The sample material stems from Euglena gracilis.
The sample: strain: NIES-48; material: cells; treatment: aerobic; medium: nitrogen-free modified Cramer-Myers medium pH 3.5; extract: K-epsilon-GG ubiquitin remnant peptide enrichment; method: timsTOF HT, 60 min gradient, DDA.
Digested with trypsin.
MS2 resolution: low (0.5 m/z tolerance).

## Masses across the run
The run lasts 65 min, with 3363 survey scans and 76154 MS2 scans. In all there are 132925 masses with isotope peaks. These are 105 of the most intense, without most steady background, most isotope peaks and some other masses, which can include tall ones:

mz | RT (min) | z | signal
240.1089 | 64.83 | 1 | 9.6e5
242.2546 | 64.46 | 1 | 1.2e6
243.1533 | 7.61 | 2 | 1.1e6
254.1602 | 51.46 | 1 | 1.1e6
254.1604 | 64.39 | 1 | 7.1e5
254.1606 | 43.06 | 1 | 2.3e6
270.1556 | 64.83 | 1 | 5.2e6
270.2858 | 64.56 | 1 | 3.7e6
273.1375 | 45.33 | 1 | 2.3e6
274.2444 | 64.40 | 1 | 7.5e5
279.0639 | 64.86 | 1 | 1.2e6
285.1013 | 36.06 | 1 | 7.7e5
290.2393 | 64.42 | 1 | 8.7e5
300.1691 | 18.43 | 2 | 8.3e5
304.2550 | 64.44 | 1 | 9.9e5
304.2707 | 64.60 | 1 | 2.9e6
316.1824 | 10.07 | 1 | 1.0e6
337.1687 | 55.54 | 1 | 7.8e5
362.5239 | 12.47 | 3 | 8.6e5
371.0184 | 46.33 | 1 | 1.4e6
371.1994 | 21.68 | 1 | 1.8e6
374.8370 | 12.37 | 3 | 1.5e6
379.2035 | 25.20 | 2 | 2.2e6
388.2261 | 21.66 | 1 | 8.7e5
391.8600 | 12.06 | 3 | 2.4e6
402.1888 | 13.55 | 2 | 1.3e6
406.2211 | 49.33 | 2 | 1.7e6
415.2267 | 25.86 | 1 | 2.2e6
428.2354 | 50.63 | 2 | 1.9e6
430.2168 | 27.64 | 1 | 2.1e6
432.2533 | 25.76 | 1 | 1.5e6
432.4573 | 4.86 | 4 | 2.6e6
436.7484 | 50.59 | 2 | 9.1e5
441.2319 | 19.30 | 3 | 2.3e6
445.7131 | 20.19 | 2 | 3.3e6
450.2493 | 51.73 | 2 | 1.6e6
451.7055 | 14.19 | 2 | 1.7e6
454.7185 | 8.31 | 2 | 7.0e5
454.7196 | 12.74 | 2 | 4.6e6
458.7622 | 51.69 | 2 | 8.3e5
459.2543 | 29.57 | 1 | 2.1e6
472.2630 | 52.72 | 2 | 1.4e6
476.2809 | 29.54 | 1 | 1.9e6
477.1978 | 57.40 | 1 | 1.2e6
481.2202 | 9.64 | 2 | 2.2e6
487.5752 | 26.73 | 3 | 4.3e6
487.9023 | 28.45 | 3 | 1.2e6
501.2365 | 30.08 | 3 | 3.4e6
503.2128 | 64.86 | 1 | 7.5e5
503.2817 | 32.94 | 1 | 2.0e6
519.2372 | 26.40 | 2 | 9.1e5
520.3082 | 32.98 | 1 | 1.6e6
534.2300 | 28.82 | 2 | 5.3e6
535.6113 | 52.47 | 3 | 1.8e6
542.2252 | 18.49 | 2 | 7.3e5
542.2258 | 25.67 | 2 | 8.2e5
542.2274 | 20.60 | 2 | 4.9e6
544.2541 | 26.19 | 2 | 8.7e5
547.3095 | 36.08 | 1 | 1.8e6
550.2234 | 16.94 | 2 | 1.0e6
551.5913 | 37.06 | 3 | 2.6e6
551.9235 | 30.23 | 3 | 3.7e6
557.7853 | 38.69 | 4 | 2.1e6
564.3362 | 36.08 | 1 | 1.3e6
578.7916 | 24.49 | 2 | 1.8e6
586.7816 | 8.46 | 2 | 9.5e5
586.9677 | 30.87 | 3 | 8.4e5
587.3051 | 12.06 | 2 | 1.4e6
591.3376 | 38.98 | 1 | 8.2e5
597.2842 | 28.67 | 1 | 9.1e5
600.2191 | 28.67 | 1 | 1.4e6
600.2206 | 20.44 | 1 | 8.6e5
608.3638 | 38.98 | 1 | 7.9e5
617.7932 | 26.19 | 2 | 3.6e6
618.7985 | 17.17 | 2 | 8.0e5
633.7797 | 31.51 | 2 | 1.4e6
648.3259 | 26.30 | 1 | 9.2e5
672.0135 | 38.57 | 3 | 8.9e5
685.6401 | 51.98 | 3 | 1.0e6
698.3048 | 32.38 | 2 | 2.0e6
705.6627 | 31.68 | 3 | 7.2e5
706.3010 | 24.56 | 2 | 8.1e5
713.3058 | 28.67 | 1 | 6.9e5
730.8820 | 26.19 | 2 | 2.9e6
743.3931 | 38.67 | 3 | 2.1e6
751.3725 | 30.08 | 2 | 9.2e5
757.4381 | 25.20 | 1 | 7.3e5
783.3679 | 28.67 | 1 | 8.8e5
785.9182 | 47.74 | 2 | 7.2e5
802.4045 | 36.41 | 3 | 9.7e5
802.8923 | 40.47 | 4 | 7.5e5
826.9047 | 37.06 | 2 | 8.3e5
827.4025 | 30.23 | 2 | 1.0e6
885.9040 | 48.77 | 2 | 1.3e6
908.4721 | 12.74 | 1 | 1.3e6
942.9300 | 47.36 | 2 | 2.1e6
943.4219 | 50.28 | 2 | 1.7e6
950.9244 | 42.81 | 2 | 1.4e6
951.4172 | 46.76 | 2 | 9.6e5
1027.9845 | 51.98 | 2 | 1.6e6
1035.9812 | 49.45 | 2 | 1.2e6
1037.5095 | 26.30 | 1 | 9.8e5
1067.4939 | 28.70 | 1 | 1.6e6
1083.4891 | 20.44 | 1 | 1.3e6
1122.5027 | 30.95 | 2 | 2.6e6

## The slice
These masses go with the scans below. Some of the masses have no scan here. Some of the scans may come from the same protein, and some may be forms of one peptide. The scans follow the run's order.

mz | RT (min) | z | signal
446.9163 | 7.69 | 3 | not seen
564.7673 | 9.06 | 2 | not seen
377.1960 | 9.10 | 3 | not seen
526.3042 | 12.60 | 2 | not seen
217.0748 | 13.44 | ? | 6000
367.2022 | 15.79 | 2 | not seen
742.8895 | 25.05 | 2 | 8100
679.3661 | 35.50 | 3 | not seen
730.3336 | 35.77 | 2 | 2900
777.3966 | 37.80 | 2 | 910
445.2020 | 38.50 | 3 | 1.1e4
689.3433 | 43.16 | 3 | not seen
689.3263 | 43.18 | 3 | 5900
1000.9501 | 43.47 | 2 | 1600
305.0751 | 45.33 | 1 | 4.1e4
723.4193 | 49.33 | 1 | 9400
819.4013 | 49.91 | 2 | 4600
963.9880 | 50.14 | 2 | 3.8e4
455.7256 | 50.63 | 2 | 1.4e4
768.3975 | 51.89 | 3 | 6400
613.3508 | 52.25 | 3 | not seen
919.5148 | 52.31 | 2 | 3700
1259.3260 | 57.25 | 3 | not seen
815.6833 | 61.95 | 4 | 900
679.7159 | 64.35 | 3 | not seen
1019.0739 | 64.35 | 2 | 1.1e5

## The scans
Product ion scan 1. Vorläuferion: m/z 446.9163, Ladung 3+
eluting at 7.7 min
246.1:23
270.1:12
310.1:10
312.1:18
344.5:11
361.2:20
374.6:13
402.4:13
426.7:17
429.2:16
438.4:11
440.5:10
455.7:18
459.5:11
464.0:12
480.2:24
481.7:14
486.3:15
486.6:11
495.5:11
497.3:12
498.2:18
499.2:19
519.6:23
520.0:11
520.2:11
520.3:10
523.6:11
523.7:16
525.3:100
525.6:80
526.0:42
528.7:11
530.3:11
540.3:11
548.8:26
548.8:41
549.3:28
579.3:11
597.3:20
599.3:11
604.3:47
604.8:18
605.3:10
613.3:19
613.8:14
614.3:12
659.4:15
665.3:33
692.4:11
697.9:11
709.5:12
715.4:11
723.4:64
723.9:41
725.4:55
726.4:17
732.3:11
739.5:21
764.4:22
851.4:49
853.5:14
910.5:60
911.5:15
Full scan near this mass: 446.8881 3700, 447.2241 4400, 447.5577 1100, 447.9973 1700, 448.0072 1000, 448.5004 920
Assignment: LESVGKGAVHDVK
Match confidence: firm
Other candidates: none in contention
Source protein: Dermcidin (DCD, P81605, Homo sapiens), a common contaminant
Matched peaks:
246.1 y2
312.1 b3-H2O
361.2 y3
429.2 b4
455.7 y9(2+)
480.2 y4-H2O
486.3 b5
498.2 y4
548.8 y11(2+)
579.3 y5-H2O
597.3 y5
613.3 y12(2+)
725.4 y7
726.4 y7 M+1
853.5 y8
910.5 y9
911.5 y9 M+1

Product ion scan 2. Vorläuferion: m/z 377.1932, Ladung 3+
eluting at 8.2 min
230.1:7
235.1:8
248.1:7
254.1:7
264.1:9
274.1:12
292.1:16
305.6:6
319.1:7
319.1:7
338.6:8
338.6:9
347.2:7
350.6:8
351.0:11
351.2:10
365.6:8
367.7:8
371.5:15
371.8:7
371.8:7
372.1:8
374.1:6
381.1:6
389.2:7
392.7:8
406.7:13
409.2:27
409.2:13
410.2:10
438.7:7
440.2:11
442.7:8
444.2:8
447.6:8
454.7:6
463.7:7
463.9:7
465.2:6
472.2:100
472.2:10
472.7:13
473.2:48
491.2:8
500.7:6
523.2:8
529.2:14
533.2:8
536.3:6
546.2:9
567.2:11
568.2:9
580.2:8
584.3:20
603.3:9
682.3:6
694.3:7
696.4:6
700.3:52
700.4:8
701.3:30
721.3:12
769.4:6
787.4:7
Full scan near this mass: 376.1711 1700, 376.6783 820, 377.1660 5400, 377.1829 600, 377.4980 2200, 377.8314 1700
Assignment: WSRPGHFSR
Match confidence: firm
Other candidates: none in contention
Source protein: Photosystem I P700 chlorophyll a apoprotein A1 (psaA, P19430, Euglena gracilis)
Matched peaks:
264.1 b4(2+)
274.1 b2
351.0 y6(2+)
371.5 precursor-H2O(3+)
409.2 y3
472.2 y8(2+)
529.2 y4-NH3
546.2 y4
584.3 b5
603.3 y5
700.3 y6
721.3 b6

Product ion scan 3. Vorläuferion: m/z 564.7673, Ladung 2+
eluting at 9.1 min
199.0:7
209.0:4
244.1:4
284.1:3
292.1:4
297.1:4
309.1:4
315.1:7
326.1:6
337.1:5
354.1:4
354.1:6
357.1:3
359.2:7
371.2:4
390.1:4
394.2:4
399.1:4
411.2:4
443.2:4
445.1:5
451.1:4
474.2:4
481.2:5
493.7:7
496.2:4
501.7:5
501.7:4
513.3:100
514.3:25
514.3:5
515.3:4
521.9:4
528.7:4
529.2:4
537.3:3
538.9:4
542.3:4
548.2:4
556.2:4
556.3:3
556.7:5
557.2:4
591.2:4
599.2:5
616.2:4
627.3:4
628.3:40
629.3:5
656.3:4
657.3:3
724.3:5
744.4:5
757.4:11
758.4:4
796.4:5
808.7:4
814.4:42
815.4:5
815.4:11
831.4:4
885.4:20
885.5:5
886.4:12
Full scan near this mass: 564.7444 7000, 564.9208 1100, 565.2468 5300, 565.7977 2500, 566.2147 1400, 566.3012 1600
Assignment: ENAGEDPGLAR
Match confidence: firm
Other candidates: none in contention
Source protein: Dermcidin (DCD, P81605, Homo sapiens), a common contaminant
Matched peaks:
244.1 b2
297.1 b3-H2O
315.1 b3
354.1 b4-H2O
359.2 y3
513.3 y5
514.3 y5 M+1
599.2 b6-NH3
616.2 b6
628.3 y6
629.3 y6 M+1
757.4 y7
758.4 y7 M+1
796.4 y8-H2O
814.4 y8
815.4 y8 M+1
885.4 y9

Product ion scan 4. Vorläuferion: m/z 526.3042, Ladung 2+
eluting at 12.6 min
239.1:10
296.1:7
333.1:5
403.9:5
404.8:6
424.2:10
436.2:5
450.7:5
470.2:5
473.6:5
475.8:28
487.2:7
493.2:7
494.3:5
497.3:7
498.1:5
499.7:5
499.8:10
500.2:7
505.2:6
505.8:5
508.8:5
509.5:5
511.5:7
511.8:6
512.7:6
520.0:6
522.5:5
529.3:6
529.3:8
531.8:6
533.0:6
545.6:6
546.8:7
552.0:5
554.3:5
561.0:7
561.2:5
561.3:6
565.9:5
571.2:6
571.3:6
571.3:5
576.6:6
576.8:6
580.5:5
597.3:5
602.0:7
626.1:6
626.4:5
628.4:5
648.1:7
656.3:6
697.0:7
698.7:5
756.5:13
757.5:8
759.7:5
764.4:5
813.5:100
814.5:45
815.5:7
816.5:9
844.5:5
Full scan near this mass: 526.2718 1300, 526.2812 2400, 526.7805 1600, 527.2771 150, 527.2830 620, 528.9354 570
Assignment: THGQVLQIR
Match confidence: firm
Other candidates: none in contention
Source protein: 60S ribosomal protein L18a (A0A7L5NT23, Euglena gracilis)
Matched peaks:
239.1 b2
296.1 b3
424.2 b4
475.8 y8(2+)
505.2 b5-H2O
529.3 y4
628.4 y5
756.5 y6
764.4 b7
813.5 y7
814.5 y7 M+1

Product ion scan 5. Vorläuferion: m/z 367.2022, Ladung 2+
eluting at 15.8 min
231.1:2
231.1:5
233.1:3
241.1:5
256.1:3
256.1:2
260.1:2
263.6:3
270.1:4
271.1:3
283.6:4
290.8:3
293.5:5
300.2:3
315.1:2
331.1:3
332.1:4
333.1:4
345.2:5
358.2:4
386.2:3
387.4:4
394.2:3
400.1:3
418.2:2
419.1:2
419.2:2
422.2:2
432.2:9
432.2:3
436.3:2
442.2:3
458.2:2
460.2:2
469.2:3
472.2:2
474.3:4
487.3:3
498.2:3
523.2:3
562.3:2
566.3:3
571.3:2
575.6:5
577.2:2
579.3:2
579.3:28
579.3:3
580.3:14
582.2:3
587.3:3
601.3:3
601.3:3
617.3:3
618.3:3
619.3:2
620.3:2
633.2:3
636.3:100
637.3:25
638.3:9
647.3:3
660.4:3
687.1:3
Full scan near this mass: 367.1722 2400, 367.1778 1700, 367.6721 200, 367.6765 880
Assignment: PGFSGIR
Match confidence: fair
Other candidates: none in contention
Source protein: 60S ribosomal protein L18a (A0A7L5NT23, Euglena gracilis), if the peptide is right
Matched peaks:
345.2 y3
432.2 y4
579.3 y5
636.3 y6
637.3 y6 M+1

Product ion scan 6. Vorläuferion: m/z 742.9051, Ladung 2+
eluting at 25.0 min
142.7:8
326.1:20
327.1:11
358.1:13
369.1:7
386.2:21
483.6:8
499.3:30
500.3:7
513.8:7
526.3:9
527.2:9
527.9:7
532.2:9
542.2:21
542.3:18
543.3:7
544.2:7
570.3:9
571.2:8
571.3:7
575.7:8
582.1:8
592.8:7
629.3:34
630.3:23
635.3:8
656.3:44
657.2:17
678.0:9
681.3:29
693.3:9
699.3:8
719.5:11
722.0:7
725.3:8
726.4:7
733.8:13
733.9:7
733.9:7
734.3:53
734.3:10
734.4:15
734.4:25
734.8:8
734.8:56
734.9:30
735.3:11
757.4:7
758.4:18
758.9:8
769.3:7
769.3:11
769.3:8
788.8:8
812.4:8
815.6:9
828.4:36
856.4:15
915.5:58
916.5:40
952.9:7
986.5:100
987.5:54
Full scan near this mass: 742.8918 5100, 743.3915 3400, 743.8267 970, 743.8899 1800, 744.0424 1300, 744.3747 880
Assignment: LGTNIASAQGPTGLGK
Match confidence: good
Other candidates: none in contention
Source protein: Photosystem II CP43 reaction center protein (psbC, P05700, Euglena gracilis)
Matched peaks:
358.1 a4
369.1 b4-NH3
386.2 b4
499.3 b5
500.3 b5 M+1
542.2 a6
570.3 b6
629.3 y7
734.3 precursor-H2O(2+)
734.8 precursor-NH3(2+)
757.4 y8
828.4 y9
856.4 b9
915.5 y10
916.5 y10 M+1
986.5 y11
987.5 y11 M+1

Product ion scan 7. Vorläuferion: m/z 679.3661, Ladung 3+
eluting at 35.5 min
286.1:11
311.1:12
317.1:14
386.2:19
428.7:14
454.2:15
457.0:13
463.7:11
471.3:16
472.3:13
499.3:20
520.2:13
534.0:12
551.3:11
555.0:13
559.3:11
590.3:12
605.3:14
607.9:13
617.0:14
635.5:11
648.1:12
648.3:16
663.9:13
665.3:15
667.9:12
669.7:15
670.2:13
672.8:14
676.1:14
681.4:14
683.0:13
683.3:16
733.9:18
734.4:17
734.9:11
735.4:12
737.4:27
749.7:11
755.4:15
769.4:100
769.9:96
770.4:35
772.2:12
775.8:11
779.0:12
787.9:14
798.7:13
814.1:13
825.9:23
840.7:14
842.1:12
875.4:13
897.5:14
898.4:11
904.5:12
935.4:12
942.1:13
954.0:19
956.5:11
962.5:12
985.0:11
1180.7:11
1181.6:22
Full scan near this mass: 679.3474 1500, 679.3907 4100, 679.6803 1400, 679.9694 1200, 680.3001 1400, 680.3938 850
Compared with scan 6, the neutral mass is about 551.28 Da heavier. The peaks in common include that scan's b4 and b5. Moved by the same mass: scan 6's y7 to 1180.7 (y11 here).
Assignment: LGTNIASAQGPTGLGKYLM[+15.9949]K
Match confidence: good
Other candidates: none in contention
Source protein: Photosystem II CP43 reaction center protein (psbC, P05700, Euglena gracilis)
Matched peaks:
386.2 b4
499.3 b5
670.2 b15(2+)
681.4 y5-NH3 or y13-H2O(2+)
733.9 y14(2+) or b16(2+)
737.4 y6-H2O
755.4 y6
769.4 y15(2+)
825.9 y16(2+)
1180.7 y11

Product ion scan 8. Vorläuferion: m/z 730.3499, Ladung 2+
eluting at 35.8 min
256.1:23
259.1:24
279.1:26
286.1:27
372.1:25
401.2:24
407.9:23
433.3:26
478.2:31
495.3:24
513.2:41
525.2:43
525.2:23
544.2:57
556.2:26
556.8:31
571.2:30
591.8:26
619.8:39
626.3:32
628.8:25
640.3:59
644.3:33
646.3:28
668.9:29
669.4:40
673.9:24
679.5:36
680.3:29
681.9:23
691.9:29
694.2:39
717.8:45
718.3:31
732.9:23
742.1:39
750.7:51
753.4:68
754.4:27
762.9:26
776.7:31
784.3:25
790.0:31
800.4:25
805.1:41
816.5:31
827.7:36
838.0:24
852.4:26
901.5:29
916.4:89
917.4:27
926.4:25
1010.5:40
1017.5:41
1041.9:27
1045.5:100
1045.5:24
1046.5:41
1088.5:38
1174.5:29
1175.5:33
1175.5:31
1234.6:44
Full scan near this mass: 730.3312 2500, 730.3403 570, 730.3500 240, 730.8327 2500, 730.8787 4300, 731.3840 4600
Assignment: TAIEEYLDGGYTK
Match confidence: firm
Other candidates: none in contention
Source protein: Cytochrome c6 (petJ, P00119, Euglena gracilis)
Matched peaks:
286.1 b3
525.2 y5
544.2 b5
640.3 y6
644.3 y11(2+)
753.4 y7
754.4 y7 M+1
916.4 y8
1045.5 y9
1174.5 y10

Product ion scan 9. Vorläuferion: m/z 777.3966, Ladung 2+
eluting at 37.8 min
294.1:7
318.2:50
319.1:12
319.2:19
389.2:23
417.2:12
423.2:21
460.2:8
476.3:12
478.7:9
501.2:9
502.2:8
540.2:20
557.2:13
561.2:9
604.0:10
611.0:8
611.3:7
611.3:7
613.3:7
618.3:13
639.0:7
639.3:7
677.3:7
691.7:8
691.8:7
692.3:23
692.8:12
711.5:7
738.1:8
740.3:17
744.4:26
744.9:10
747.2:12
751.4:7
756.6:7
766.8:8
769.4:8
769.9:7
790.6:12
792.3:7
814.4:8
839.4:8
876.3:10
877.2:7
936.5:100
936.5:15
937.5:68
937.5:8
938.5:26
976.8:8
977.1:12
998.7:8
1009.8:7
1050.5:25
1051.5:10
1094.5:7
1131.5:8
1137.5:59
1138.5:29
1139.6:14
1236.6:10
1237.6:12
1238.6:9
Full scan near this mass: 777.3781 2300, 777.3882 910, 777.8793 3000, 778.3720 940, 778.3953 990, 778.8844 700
Assignment: VAFVSNPVETSFEK
Match confidence: firm
Other candidates: none in contention
Source protein: Photosystem I P700 chlorophyll a apoprotein A1 (psaA, P19430, Euglena gracilis)
Matched peaks:
318.2 b3
389.2 a4
417.2 b4
423.2 y3
476.3 a5
611.3 y5
618.3 b6
692.3 y12(2+)
740.3 y6
814.4 b8
839.4 y7
936.5 y8
1050.5 y9
1051.5 y9 M+1
1131.5 b11
1137.5 y10
1138.5 y10 M+1
1236.6 y11

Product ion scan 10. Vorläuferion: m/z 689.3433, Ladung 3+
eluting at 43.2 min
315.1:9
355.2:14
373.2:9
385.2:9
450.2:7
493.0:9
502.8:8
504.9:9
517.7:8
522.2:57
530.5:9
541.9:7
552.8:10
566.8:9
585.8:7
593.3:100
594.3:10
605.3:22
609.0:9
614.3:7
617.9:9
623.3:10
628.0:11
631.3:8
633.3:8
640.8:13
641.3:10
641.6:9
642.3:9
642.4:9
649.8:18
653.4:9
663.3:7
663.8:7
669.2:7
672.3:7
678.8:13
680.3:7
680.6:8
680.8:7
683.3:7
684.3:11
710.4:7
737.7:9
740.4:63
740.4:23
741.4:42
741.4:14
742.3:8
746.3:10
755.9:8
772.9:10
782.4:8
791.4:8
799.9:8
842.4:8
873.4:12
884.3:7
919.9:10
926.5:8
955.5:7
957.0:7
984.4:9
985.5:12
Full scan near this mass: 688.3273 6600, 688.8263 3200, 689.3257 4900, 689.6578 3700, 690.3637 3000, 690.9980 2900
Assignment: GPLSIK[+114.0429]GEDESVFAFAER
Match confidence: firm
Other candidates: none in contention
Source protein: Protoporphyrinogen oxidase (F5BT23, Euglena gracilis)
Matched peaks:
355.2 b4
450.2 b5-H2O
522.2 y4
585.8 y10(2+)
593.3 y5
594.3 y5 M+1
605.3 b11-H2O(2+)
614.3 b11(2+)
663.8 b12(2+)
678.8 y12(2+)
710.4 b6
737.7 b13(2+)
740.4 y6
772.9 b14(2+)
799.9 y13(2+)
926.5 y8

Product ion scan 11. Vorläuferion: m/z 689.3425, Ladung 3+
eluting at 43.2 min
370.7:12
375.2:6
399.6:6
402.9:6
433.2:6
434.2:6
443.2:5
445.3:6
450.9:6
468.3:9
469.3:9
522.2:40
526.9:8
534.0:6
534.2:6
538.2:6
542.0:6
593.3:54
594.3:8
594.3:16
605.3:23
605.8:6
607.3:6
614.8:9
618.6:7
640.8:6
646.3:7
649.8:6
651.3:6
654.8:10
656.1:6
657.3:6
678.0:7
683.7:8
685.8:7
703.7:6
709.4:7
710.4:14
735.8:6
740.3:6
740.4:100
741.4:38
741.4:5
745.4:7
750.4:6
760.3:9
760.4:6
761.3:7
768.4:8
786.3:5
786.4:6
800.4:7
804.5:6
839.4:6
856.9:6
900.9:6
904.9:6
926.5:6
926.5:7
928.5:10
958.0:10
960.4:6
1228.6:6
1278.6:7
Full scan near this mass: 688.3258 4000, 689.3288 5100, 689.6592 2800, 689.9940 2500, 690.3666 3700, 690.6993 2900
Same precursor as scan 10 and at about the same time. Shared peaks include scan 10's b6, b11(2+), y4, y5, y6 and y8.
Assignment: GPLSIK[+114.0429]GEDESVFAFAER
Match confidence: firm
Other candidates: none in contention
Source protein: Protoporphyrinogen oxidase (F5BT23, Euglena gracilis)
Matched peaks:
370.7 y6(2+)
375.2 y3
468.3 b5
522.2 y4
593.3 y5
594.3 y5 M+1
605.3 b11-H2O(2+)
614.8 b11(2+)
654.8 b12-H2O(2+)
710.4 b6
740.4 y6
741.4 y6 M+1
750.4 b7-NH3
839.4 y7
926.5 y8

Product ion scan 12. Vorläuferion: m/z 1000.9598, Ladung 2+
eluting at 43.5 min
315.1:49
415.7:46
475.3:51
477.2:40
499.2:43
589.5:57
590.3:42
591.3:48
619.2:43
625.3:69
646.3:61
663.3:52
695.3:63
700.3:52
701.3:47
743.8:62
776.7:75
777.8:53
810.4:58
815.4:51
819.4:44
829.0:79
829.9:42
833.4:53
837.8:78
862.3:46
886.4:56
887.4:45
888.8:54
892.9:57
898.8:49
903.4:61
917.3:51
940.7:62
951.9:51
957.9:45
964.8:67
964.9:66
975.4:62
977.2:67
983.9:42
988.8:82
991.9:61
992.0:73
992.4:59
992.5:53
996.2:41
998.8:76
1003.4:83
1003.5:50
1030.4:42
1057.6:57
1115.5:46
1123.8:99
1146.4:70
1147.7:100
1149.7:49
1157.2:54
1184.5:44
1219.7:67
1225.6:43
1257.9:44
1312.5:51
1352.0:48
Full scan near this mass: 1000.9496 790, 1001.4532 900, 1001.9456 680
Assignment: unknown

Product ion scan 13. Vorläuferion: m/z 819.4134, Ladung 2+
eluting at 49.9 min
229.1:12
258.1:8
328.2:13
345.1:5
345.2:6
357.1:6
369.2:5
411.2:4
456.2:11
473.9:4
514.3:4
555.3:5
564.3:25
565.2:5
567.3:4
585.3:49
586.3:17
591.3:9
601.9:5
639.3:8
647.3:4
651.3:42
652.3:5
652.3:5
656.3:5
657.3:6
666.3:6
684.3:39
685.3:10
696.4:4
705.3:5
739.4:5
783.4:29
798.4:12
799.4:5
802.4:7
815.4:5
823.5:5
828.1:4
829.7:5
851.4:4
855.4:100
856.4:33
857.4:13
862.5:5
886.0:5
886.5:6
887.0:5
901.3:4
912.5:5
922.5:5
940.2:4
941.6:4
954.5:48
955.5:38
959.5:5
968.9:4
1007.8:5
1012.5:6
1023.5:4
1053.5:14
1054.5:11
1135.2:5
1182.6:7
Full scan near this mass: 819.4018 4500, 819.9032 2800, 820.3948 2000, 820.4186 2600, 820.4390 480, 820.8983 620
Assignment: DLVQEVVGFSPYER
Match confidence: firm
Other candidates: none in contention
Source protein: 60S ribosomal protein L36 (A0A7L5NWL4, Euglena gracilis)
Matched peaks:
229.1 b2
328.2 b3
456.2 b4
564.3 y4
565.2 y4 M+1
567.3 b5-H2O
585.3 b5
586.3 b5 M+1
651.3 y5
652.3 y5 M+1
656.3 a6
666.3 b6-H2O
684.3 b6
685.3 b6 M+1
705.3 y12(2+)
783.4 b7
798.4 y6
799.4 y6 M+1
823.5 b8-NH3
855.4 y7
856.4 y7 M+1
954.5 y8
959.5 a9
1053.5 y9
1054.5 y9 M+1
1182.6 y10

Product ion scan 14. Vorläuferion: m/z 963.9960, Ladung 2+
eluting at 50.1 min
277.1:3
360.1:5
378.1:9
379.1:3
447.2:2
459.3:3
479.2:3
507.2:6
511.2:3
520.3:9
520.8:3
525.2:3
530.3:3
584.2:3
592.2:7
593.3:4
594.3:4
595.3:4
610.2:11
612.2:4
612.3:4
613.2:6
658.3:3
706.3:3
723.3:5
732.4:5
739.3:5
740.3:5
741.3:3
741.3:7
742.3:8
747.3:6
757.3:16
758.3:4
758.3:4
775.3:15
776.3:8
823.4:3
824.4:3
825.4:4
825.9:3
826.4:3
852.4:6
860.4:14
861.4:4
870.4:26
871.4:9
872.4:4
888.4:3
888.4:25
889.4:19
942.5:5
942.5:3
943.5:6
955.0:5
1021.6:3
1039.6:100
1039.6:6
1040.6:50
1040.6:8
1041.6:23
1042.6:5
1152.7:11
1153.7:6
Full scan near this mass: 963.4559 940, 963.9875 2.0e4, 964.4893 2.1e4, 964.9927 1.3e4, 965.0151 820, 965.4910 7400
Assignment: FETFSYLPPLSDAQIAK
Match confidence: firm
Other candidates: none in contention
Source protein: Ribulose bisphosphate carboxylase small subunit, chloroplastic (RBCS, P16881, Euglena gracilis)
Matched peaks:
277.1 b2
360.1 b3-H2O
378.1 b3
379.1 b3 M+1
459.3 y4
507.2 b4-H2O
520.3 y10(2+)
525.2 b4
530.3 y5
584.2 a5
594.3 b5-H2O
612.3 b5
732.4 y7
747.3 a6
757.3 b6-H2O
758.3 b6-H2O M+1
775.3 b6
776.3 b6 M+1
825.9 y15(2+)
860.4 a7
870.4 b7-H2O
871.4 b7-H2O M+1
888.4 b7
942.5 y9
1021.6 y10-H2O
1039.6 y10
1152.7 y11
1153.7 y11 M+1

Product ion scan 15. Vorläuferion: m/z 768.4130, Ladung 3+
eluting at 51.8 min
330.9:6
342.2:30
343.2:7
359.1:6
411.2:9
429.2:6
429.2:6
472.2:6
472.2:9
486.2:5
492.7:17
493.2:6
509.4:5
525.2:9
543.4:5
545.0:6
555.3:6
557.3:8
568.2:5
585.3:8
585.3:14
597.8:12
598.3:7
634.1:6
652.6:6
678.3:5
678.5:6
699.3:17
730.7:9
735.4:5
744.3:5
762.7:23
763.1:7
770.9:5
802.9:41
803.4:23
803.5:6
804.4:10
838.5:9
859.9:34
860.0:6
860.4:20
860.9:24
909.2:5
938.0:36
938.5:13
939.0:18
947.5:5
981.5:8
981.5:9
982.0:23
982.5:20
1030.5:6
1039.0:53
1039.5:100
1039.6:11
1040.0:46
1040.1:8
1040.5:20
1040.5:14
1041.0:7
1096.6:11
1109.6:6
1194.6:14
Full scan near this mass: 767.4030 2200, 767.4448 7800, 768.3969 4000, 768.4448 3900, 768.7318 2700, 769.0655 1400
Assignment: LLDSGVNPAELPLPHDFILDK
Match confidence: good
Other candidates: none in contention
Source protein: Photosystem I P700 chlorophyll a apoprotein A1 (psaA, P19430, Euglena gracilis)
Matched peaks:
342.2 b3
411.2 b4-H2O
429.2 b4
486.2 b5
492.7 y8(2+)
555.3 b11(2+)
557.3 a6
585.3 b6
597.8 y10(2+)
699.3 b7
762.7 precursor-H2O(3+)
802.9 y14(2+)
859.9 y15(2+)
938.0 y17(2+)
982.0 y18(2+)
1039.5 y19(2+)
1109.6 b11
1194.6 y10

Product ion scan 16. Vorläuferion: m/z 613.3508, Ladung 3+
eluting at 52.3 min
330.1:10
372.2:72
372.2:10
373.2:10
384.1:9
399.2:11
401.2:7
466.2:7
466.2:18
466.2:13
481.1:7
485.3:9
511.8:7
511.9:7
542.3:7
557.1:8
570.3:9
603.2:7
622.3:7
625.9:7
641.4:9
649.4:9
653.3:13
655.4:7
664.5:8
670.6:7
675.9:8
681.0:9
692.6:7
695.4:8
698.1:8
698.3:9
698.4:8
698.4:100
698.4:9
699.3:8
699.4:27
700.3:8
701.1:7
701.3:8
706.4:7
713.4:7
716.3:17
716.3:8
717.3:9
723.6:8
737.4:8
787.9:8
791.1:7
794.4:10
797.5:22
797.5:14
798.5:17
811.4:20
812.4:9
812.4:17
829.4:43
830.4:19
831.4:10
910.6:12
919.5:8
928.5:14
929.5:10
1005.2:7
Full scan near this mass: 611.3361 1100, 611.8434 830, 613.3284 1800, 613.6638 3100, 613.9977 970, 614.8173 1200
Assignment: SQNASDILVIVGGVIPQK
Match confidence: firm
Other candidates: none in contention
Source protein: methylmalonyl-CoA mutase (MCM, B7XBM0, Euglena gracilis)
Matched peaks:
330.1 b3
372.2 y3
384.1 b4-NH3
399.2 y8(2+)
401.2 b4
485.3 y4
603.2 b6
641.4 y6
675.9 y13(2+)
698.4 y7
716.3 b7
797.5 y8
811.4 b8-H2O
829.4 b8
830.4 b8 M+1
910.6 y9
928.5 b9
929.5 b9 M+1

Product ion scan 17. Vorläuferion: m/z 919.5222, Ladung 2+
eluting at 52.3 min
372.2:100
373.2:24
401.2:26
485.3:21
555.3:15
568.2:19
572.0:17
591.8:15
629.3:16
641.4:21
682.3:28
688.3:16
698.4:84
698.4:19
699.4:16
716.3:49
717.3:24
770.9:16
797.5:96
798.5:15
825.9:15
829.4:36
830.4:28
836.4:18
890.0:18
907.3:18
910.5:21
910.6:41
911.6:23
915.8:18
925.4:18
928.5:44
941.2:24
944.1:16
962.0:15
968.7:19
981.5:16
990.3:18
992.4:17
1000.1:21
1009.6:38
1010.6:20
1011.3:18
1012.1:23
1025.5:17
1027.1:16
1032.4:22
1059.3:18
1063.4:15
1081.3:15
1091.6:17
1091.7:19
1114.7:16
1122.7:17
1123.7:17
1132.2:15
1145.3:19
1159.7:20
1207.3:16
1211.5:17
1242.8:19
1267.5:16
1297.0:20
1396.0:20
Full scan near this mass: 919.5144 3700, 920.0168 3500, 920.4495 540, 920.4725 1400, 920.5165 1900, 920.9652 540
The same neutral mass as scan 16, in a different charge state and at about the same time. The peaks in common include scan 16's b7, b8, b9, y3, y4, y6, y7 and y8.
Assignment: SQNASDILVIVGGVIPQK
Match confidence: firm
Other candidates: none in contention
Source protein: methylmalonyl-CoA mutase (MCM, B7XBM0, Euglena gracilis)
Matched peaks:
372.2 y3
401.2 b4
485.3 y4
641.4 y6
688.3 a7
698.4 y7
716.3 b7
717.3 b7 M+1
797.5 y8
798.5 y8 M+1
829.4 b8
928.5 b9
1009.6 y10
1010.6 y10 M+1
1122.7 y11

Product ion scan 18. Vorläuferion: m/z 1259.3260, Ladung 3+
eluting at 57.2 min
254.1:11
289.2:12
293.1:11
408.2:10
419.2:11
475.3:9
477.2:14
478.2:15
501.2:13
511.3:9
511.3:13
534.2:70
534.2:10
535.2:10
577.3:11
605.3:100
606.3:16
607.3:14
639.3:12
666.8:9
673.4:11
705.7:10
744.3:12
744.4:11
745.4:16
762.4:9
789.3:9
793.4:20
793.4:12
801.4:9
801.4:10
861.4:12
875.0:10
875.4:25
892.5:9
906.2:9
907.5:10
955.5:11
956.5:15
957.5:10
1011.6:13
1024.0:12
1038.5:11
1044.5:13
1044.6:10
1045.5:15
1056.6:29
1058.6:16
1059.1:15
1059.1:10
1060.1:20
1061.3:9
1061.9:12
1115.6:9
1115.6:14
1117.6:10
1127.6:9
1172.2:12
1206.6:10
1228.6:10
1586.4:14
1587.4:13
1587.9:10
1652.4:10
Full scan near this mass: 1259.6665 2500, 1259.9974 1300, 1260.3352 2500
Assignment: [+42.0106]-SYLAGAPVTAAASYPVVPGAAAYPVGASYPAVAQASVLR
Match confidence: good
Other candidates: none in contention
Source protein: Cytoskeletal protein (Q39720, Euglena gracilis)
Matched peaks:
293.1 b2
477.2 b4
534.2 b5
577.3 a6
605.3 b6
606.3 b6 M+1
666.8 y13(2+)
673.4 y6
744.3 y7
793.4 y16(2+)
801.4 b8
875.0 y17(2+)
955.5 b10-H2O
1011.6 y10
1044.5 b11
1058.6 y22(2+)
1115.6 b12
1206.6 y25(2+)
1586.4 y33(2+)

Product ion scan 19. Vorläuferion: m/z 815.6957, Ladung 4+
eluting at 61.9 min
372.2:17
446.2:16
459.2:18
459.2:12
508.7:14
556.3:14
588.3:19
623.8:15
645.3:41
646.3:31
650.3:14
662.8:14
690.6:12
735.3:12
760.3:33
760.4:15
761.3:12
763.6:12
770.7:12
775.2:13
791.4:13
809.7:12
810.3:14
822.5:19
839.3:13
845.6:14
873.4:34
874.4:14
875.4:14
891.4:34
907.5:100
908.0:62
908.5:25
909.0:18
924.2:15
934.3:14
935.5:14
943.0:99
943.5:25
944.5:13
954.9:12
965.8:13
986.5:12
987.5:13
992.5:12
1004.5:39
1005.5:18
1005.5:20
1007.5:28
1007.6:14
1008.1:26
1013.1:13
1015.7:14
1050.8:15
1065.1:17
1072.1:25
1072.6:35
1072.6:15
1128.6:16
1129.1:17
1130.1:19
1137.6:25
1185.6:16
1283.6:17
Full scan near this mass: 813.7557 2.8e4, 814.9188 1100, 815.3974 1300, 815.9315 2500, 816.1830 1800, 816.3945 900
Assignment: QISKDYGVLIEEAGIALRGLFIIDGEGNIR
Match confidence: firm
Other candidates: none in contention
Source protein: thioredoxin-dependent peroxiredoxin (prx3, W8VTT0, Euglena gracilis)
Matched peaks:
446.2 b8(2+)
459.2 y4
588.3 y5
623.8 b11(2+) or y11(2+)
645.3 y6
735.3 b6
760.3 y7
822.5 y15(2+)
873.4 y8
891.4 b8
907.5 y17(2+)
943.0 y18(2+)
986.5 y9
987.5 b9-NH3
1004.5 b9
1005.5 b9 M+1
1007.5 y19(2+) or b19(2+)
1072.6 y20(2+)
1128.6 y21(2+) or b21-H2O(2+)
1137.6 b21(2+)

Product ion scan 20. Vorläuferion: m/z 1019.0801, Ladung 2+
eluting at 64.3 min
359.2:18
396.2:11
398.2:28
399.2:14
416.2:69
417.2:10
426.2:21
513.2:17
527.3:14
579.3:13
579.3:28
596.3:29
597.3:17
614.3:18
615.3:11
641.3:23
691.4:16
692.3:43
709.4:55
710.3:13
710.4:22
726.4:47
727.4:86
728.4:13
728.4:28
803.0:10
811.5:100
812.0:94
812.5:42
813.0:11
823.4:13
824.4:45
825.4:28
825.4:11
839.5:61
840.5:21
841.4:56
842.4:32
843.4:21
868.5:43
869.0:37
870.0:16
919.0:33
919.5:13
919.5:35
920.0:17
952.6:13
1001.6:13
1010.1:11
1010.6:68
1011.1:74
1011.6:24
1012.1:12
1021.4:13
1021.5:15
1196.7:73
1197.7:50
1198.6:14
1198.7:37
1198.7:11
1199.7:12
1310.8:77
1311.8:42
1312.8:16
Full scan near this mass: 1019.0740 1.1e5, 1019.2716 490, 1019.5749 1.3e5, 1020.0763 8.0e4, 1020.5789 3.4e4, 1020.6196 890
Assignment: SITNPTLNPFIIFGYLVK
Match confidence: firm
Other candidates: none in contention
Source protein: Photosystem II CP43 reaction center protein (psbC, P05700, Euglena gracilis)
Matched peaks:
359.2 y3
398.2 b4-H2O
416.2 b4
417.2 b4 M+1
513.2 b5
579.3 y5
596.3 b6-H2O
614.3 b6
709.4 b7-H2O
726.4 y6
727.4 b7
728.4 b7 M+1
811.5 y14(2+)
823.4 b8-H2O
824.4 b8-NH3
825.4 b8-NH3 M+1
839.5 y7
840.5 y7 M+1
841.4 b8
842.4 b8 M+1
868.5 y15(2+)
919.5 y16(2+)
952.6 y8
1010.1 precursor-H2O(2+)
1011.1 precursor-NH3(2+)
1196.7 y10
1197.7 y10 M+1
1310.8 y11

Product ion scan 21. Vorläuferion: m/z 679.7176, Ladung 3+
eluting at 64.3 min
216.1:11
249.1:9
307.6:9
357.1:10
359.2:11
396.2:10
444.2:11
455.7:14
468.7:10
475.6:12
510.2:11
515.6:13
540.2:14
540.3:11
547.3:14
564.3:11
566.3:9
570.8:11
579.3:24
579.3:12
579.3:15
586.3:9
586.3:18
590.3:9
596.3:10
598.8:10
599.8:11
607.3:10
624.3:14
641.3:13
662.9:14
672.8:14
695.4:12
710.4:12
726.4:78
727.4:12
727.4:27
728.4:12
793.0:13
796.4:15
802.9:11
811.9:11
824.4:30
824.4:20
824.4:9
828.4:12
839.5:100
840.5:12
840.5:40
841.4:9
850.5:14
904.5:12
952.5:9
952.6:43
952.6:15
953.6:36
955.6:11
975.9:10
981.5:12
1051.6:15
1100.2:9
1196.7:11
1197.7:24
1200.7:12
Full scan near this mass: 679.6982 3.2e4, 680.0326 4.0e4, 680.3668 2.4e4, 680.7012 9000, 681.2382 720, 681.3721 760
The same neutral mass as scan 20, at another charge and at about the same time. Shared peaks include that scan's y3, y5, y6, y7, y8, y10 and y14(2+).
Assignment: SITNPTLNPFIIFGYLVK
Match confidence: firm
Other candidates: none in contention
Source protein: Photosystem II CP43 reaction center protein (psbC, P05700, Euglena gracilis)
Matched peaks:
359.2 y3
579.3 y5
586.3 a6
596.3 b6-H2O
598.8 y10(2+)
599.8 b11(2+)
710.4 b7-NH3
726.4 y6
811.9 y14(2+)
824.4 b8-NH3
839.5 y7
840.5 y7 M+1
952.6 y8
1196.7 y10

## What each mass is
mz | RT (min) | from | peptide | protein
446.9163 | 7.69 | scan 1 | LESVGKGAVHDVK | DCD of Homo sapiens, a contaminant
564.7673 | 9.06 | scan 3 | ENAGEDPGLAR | DCD of Homo sapiens, a contaminant
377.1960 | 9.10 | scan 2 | WSRPGHFSR | psaA
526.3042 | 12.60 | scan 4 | THGQVLQIR | 60S ribosomal protein L18a (A0A7L5NT23)
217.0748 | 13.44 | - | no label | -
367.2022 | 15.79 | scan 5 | PGFSGIR (uncertain) | 60S ribosomal protein L18a (A0A7L5NT23), if the peptide is right
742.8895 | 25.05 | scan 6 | LGTNIASAQGPTGLGK | psbC
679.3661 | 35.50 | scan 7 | LGTNIASAQGPTGLGKYLM[+15.9949]K | psbC
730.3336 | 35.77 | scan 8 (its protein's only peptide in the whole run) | TAIEEYLDGGYTK | petJ (rests on one peptide)
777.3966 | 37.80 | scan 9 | VAFVSNPVETSFEK | psaA
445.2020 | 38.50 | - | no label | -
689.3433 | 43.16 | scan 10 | GPLSIK[+114.0429]GEDESVFAFAER | Protoporphyrinogen oxidase (F5BT23)
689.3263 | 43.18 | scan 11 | GPLSIK[+114.0429]GEDESVFAFAER | Protoporphyrinogen oxidase (F5BT23)
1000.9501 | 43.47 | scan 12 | no label | -
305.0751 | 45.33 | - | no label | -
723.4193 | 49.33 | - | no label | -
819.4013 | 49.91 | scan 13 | DLVQEVVGFSPYER | 60S ribosomal protein L36 (A0A7L5NWL4)
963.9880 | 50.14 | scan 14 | FETFSYLPPLSDAQIAK | RBCS
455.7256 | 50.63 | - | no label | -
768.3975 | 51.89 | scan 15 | LLDSGVNPAELPLPHDFILDK | psaA
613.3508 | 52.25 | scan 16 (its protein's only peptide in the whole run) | SQNASDILVIVGGVIPQK | MCM (rests on one peptide)
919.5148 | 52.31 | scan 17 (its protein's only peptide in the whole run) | SQNASDILVIVGGVIPQK | MCM (rests on one peptide)
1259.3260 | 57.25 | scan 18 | [+42.0106]-SYLAGAPVTAAASYPVVPGAAAYPVGASYPAVAQASVLR | Cytoskeletal protein (Q39720)
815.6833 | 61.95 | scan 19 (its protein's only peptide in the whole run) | QISKDYGVLIEEAGIALRGLFIIDGEGNIR | prx3 (rests on one peptide)
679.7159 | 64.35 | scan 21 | SITNPTLNPFIIFGYLVK | psbC
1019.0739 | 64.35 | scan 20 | SITNPTLNPFIIFGYLVK | psbC

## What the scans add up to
- Scans 1 and 3: 2 peptides of Dermcidin (DCD, P81605, Homo sapiens), a common contaminant. These scans cover residues 43-53 and 91-103 of its 110 residues.
- Scans 2, 9 and 15: 3 peptides of Photosystem I P700 chlorophyll a apoprotein A1 (psaA, P19430, Euglena gracilis). These scans cover residues 15-37 and 227-247 of its 751 residues.
- Scans 6, 7, 20 and 21: 3 peptides of Photosystem II CP43 reaction center protein (psbC, P05700, Euglena gracilis). These scans cover residues 186-203 and 312-331 of its 461 residues.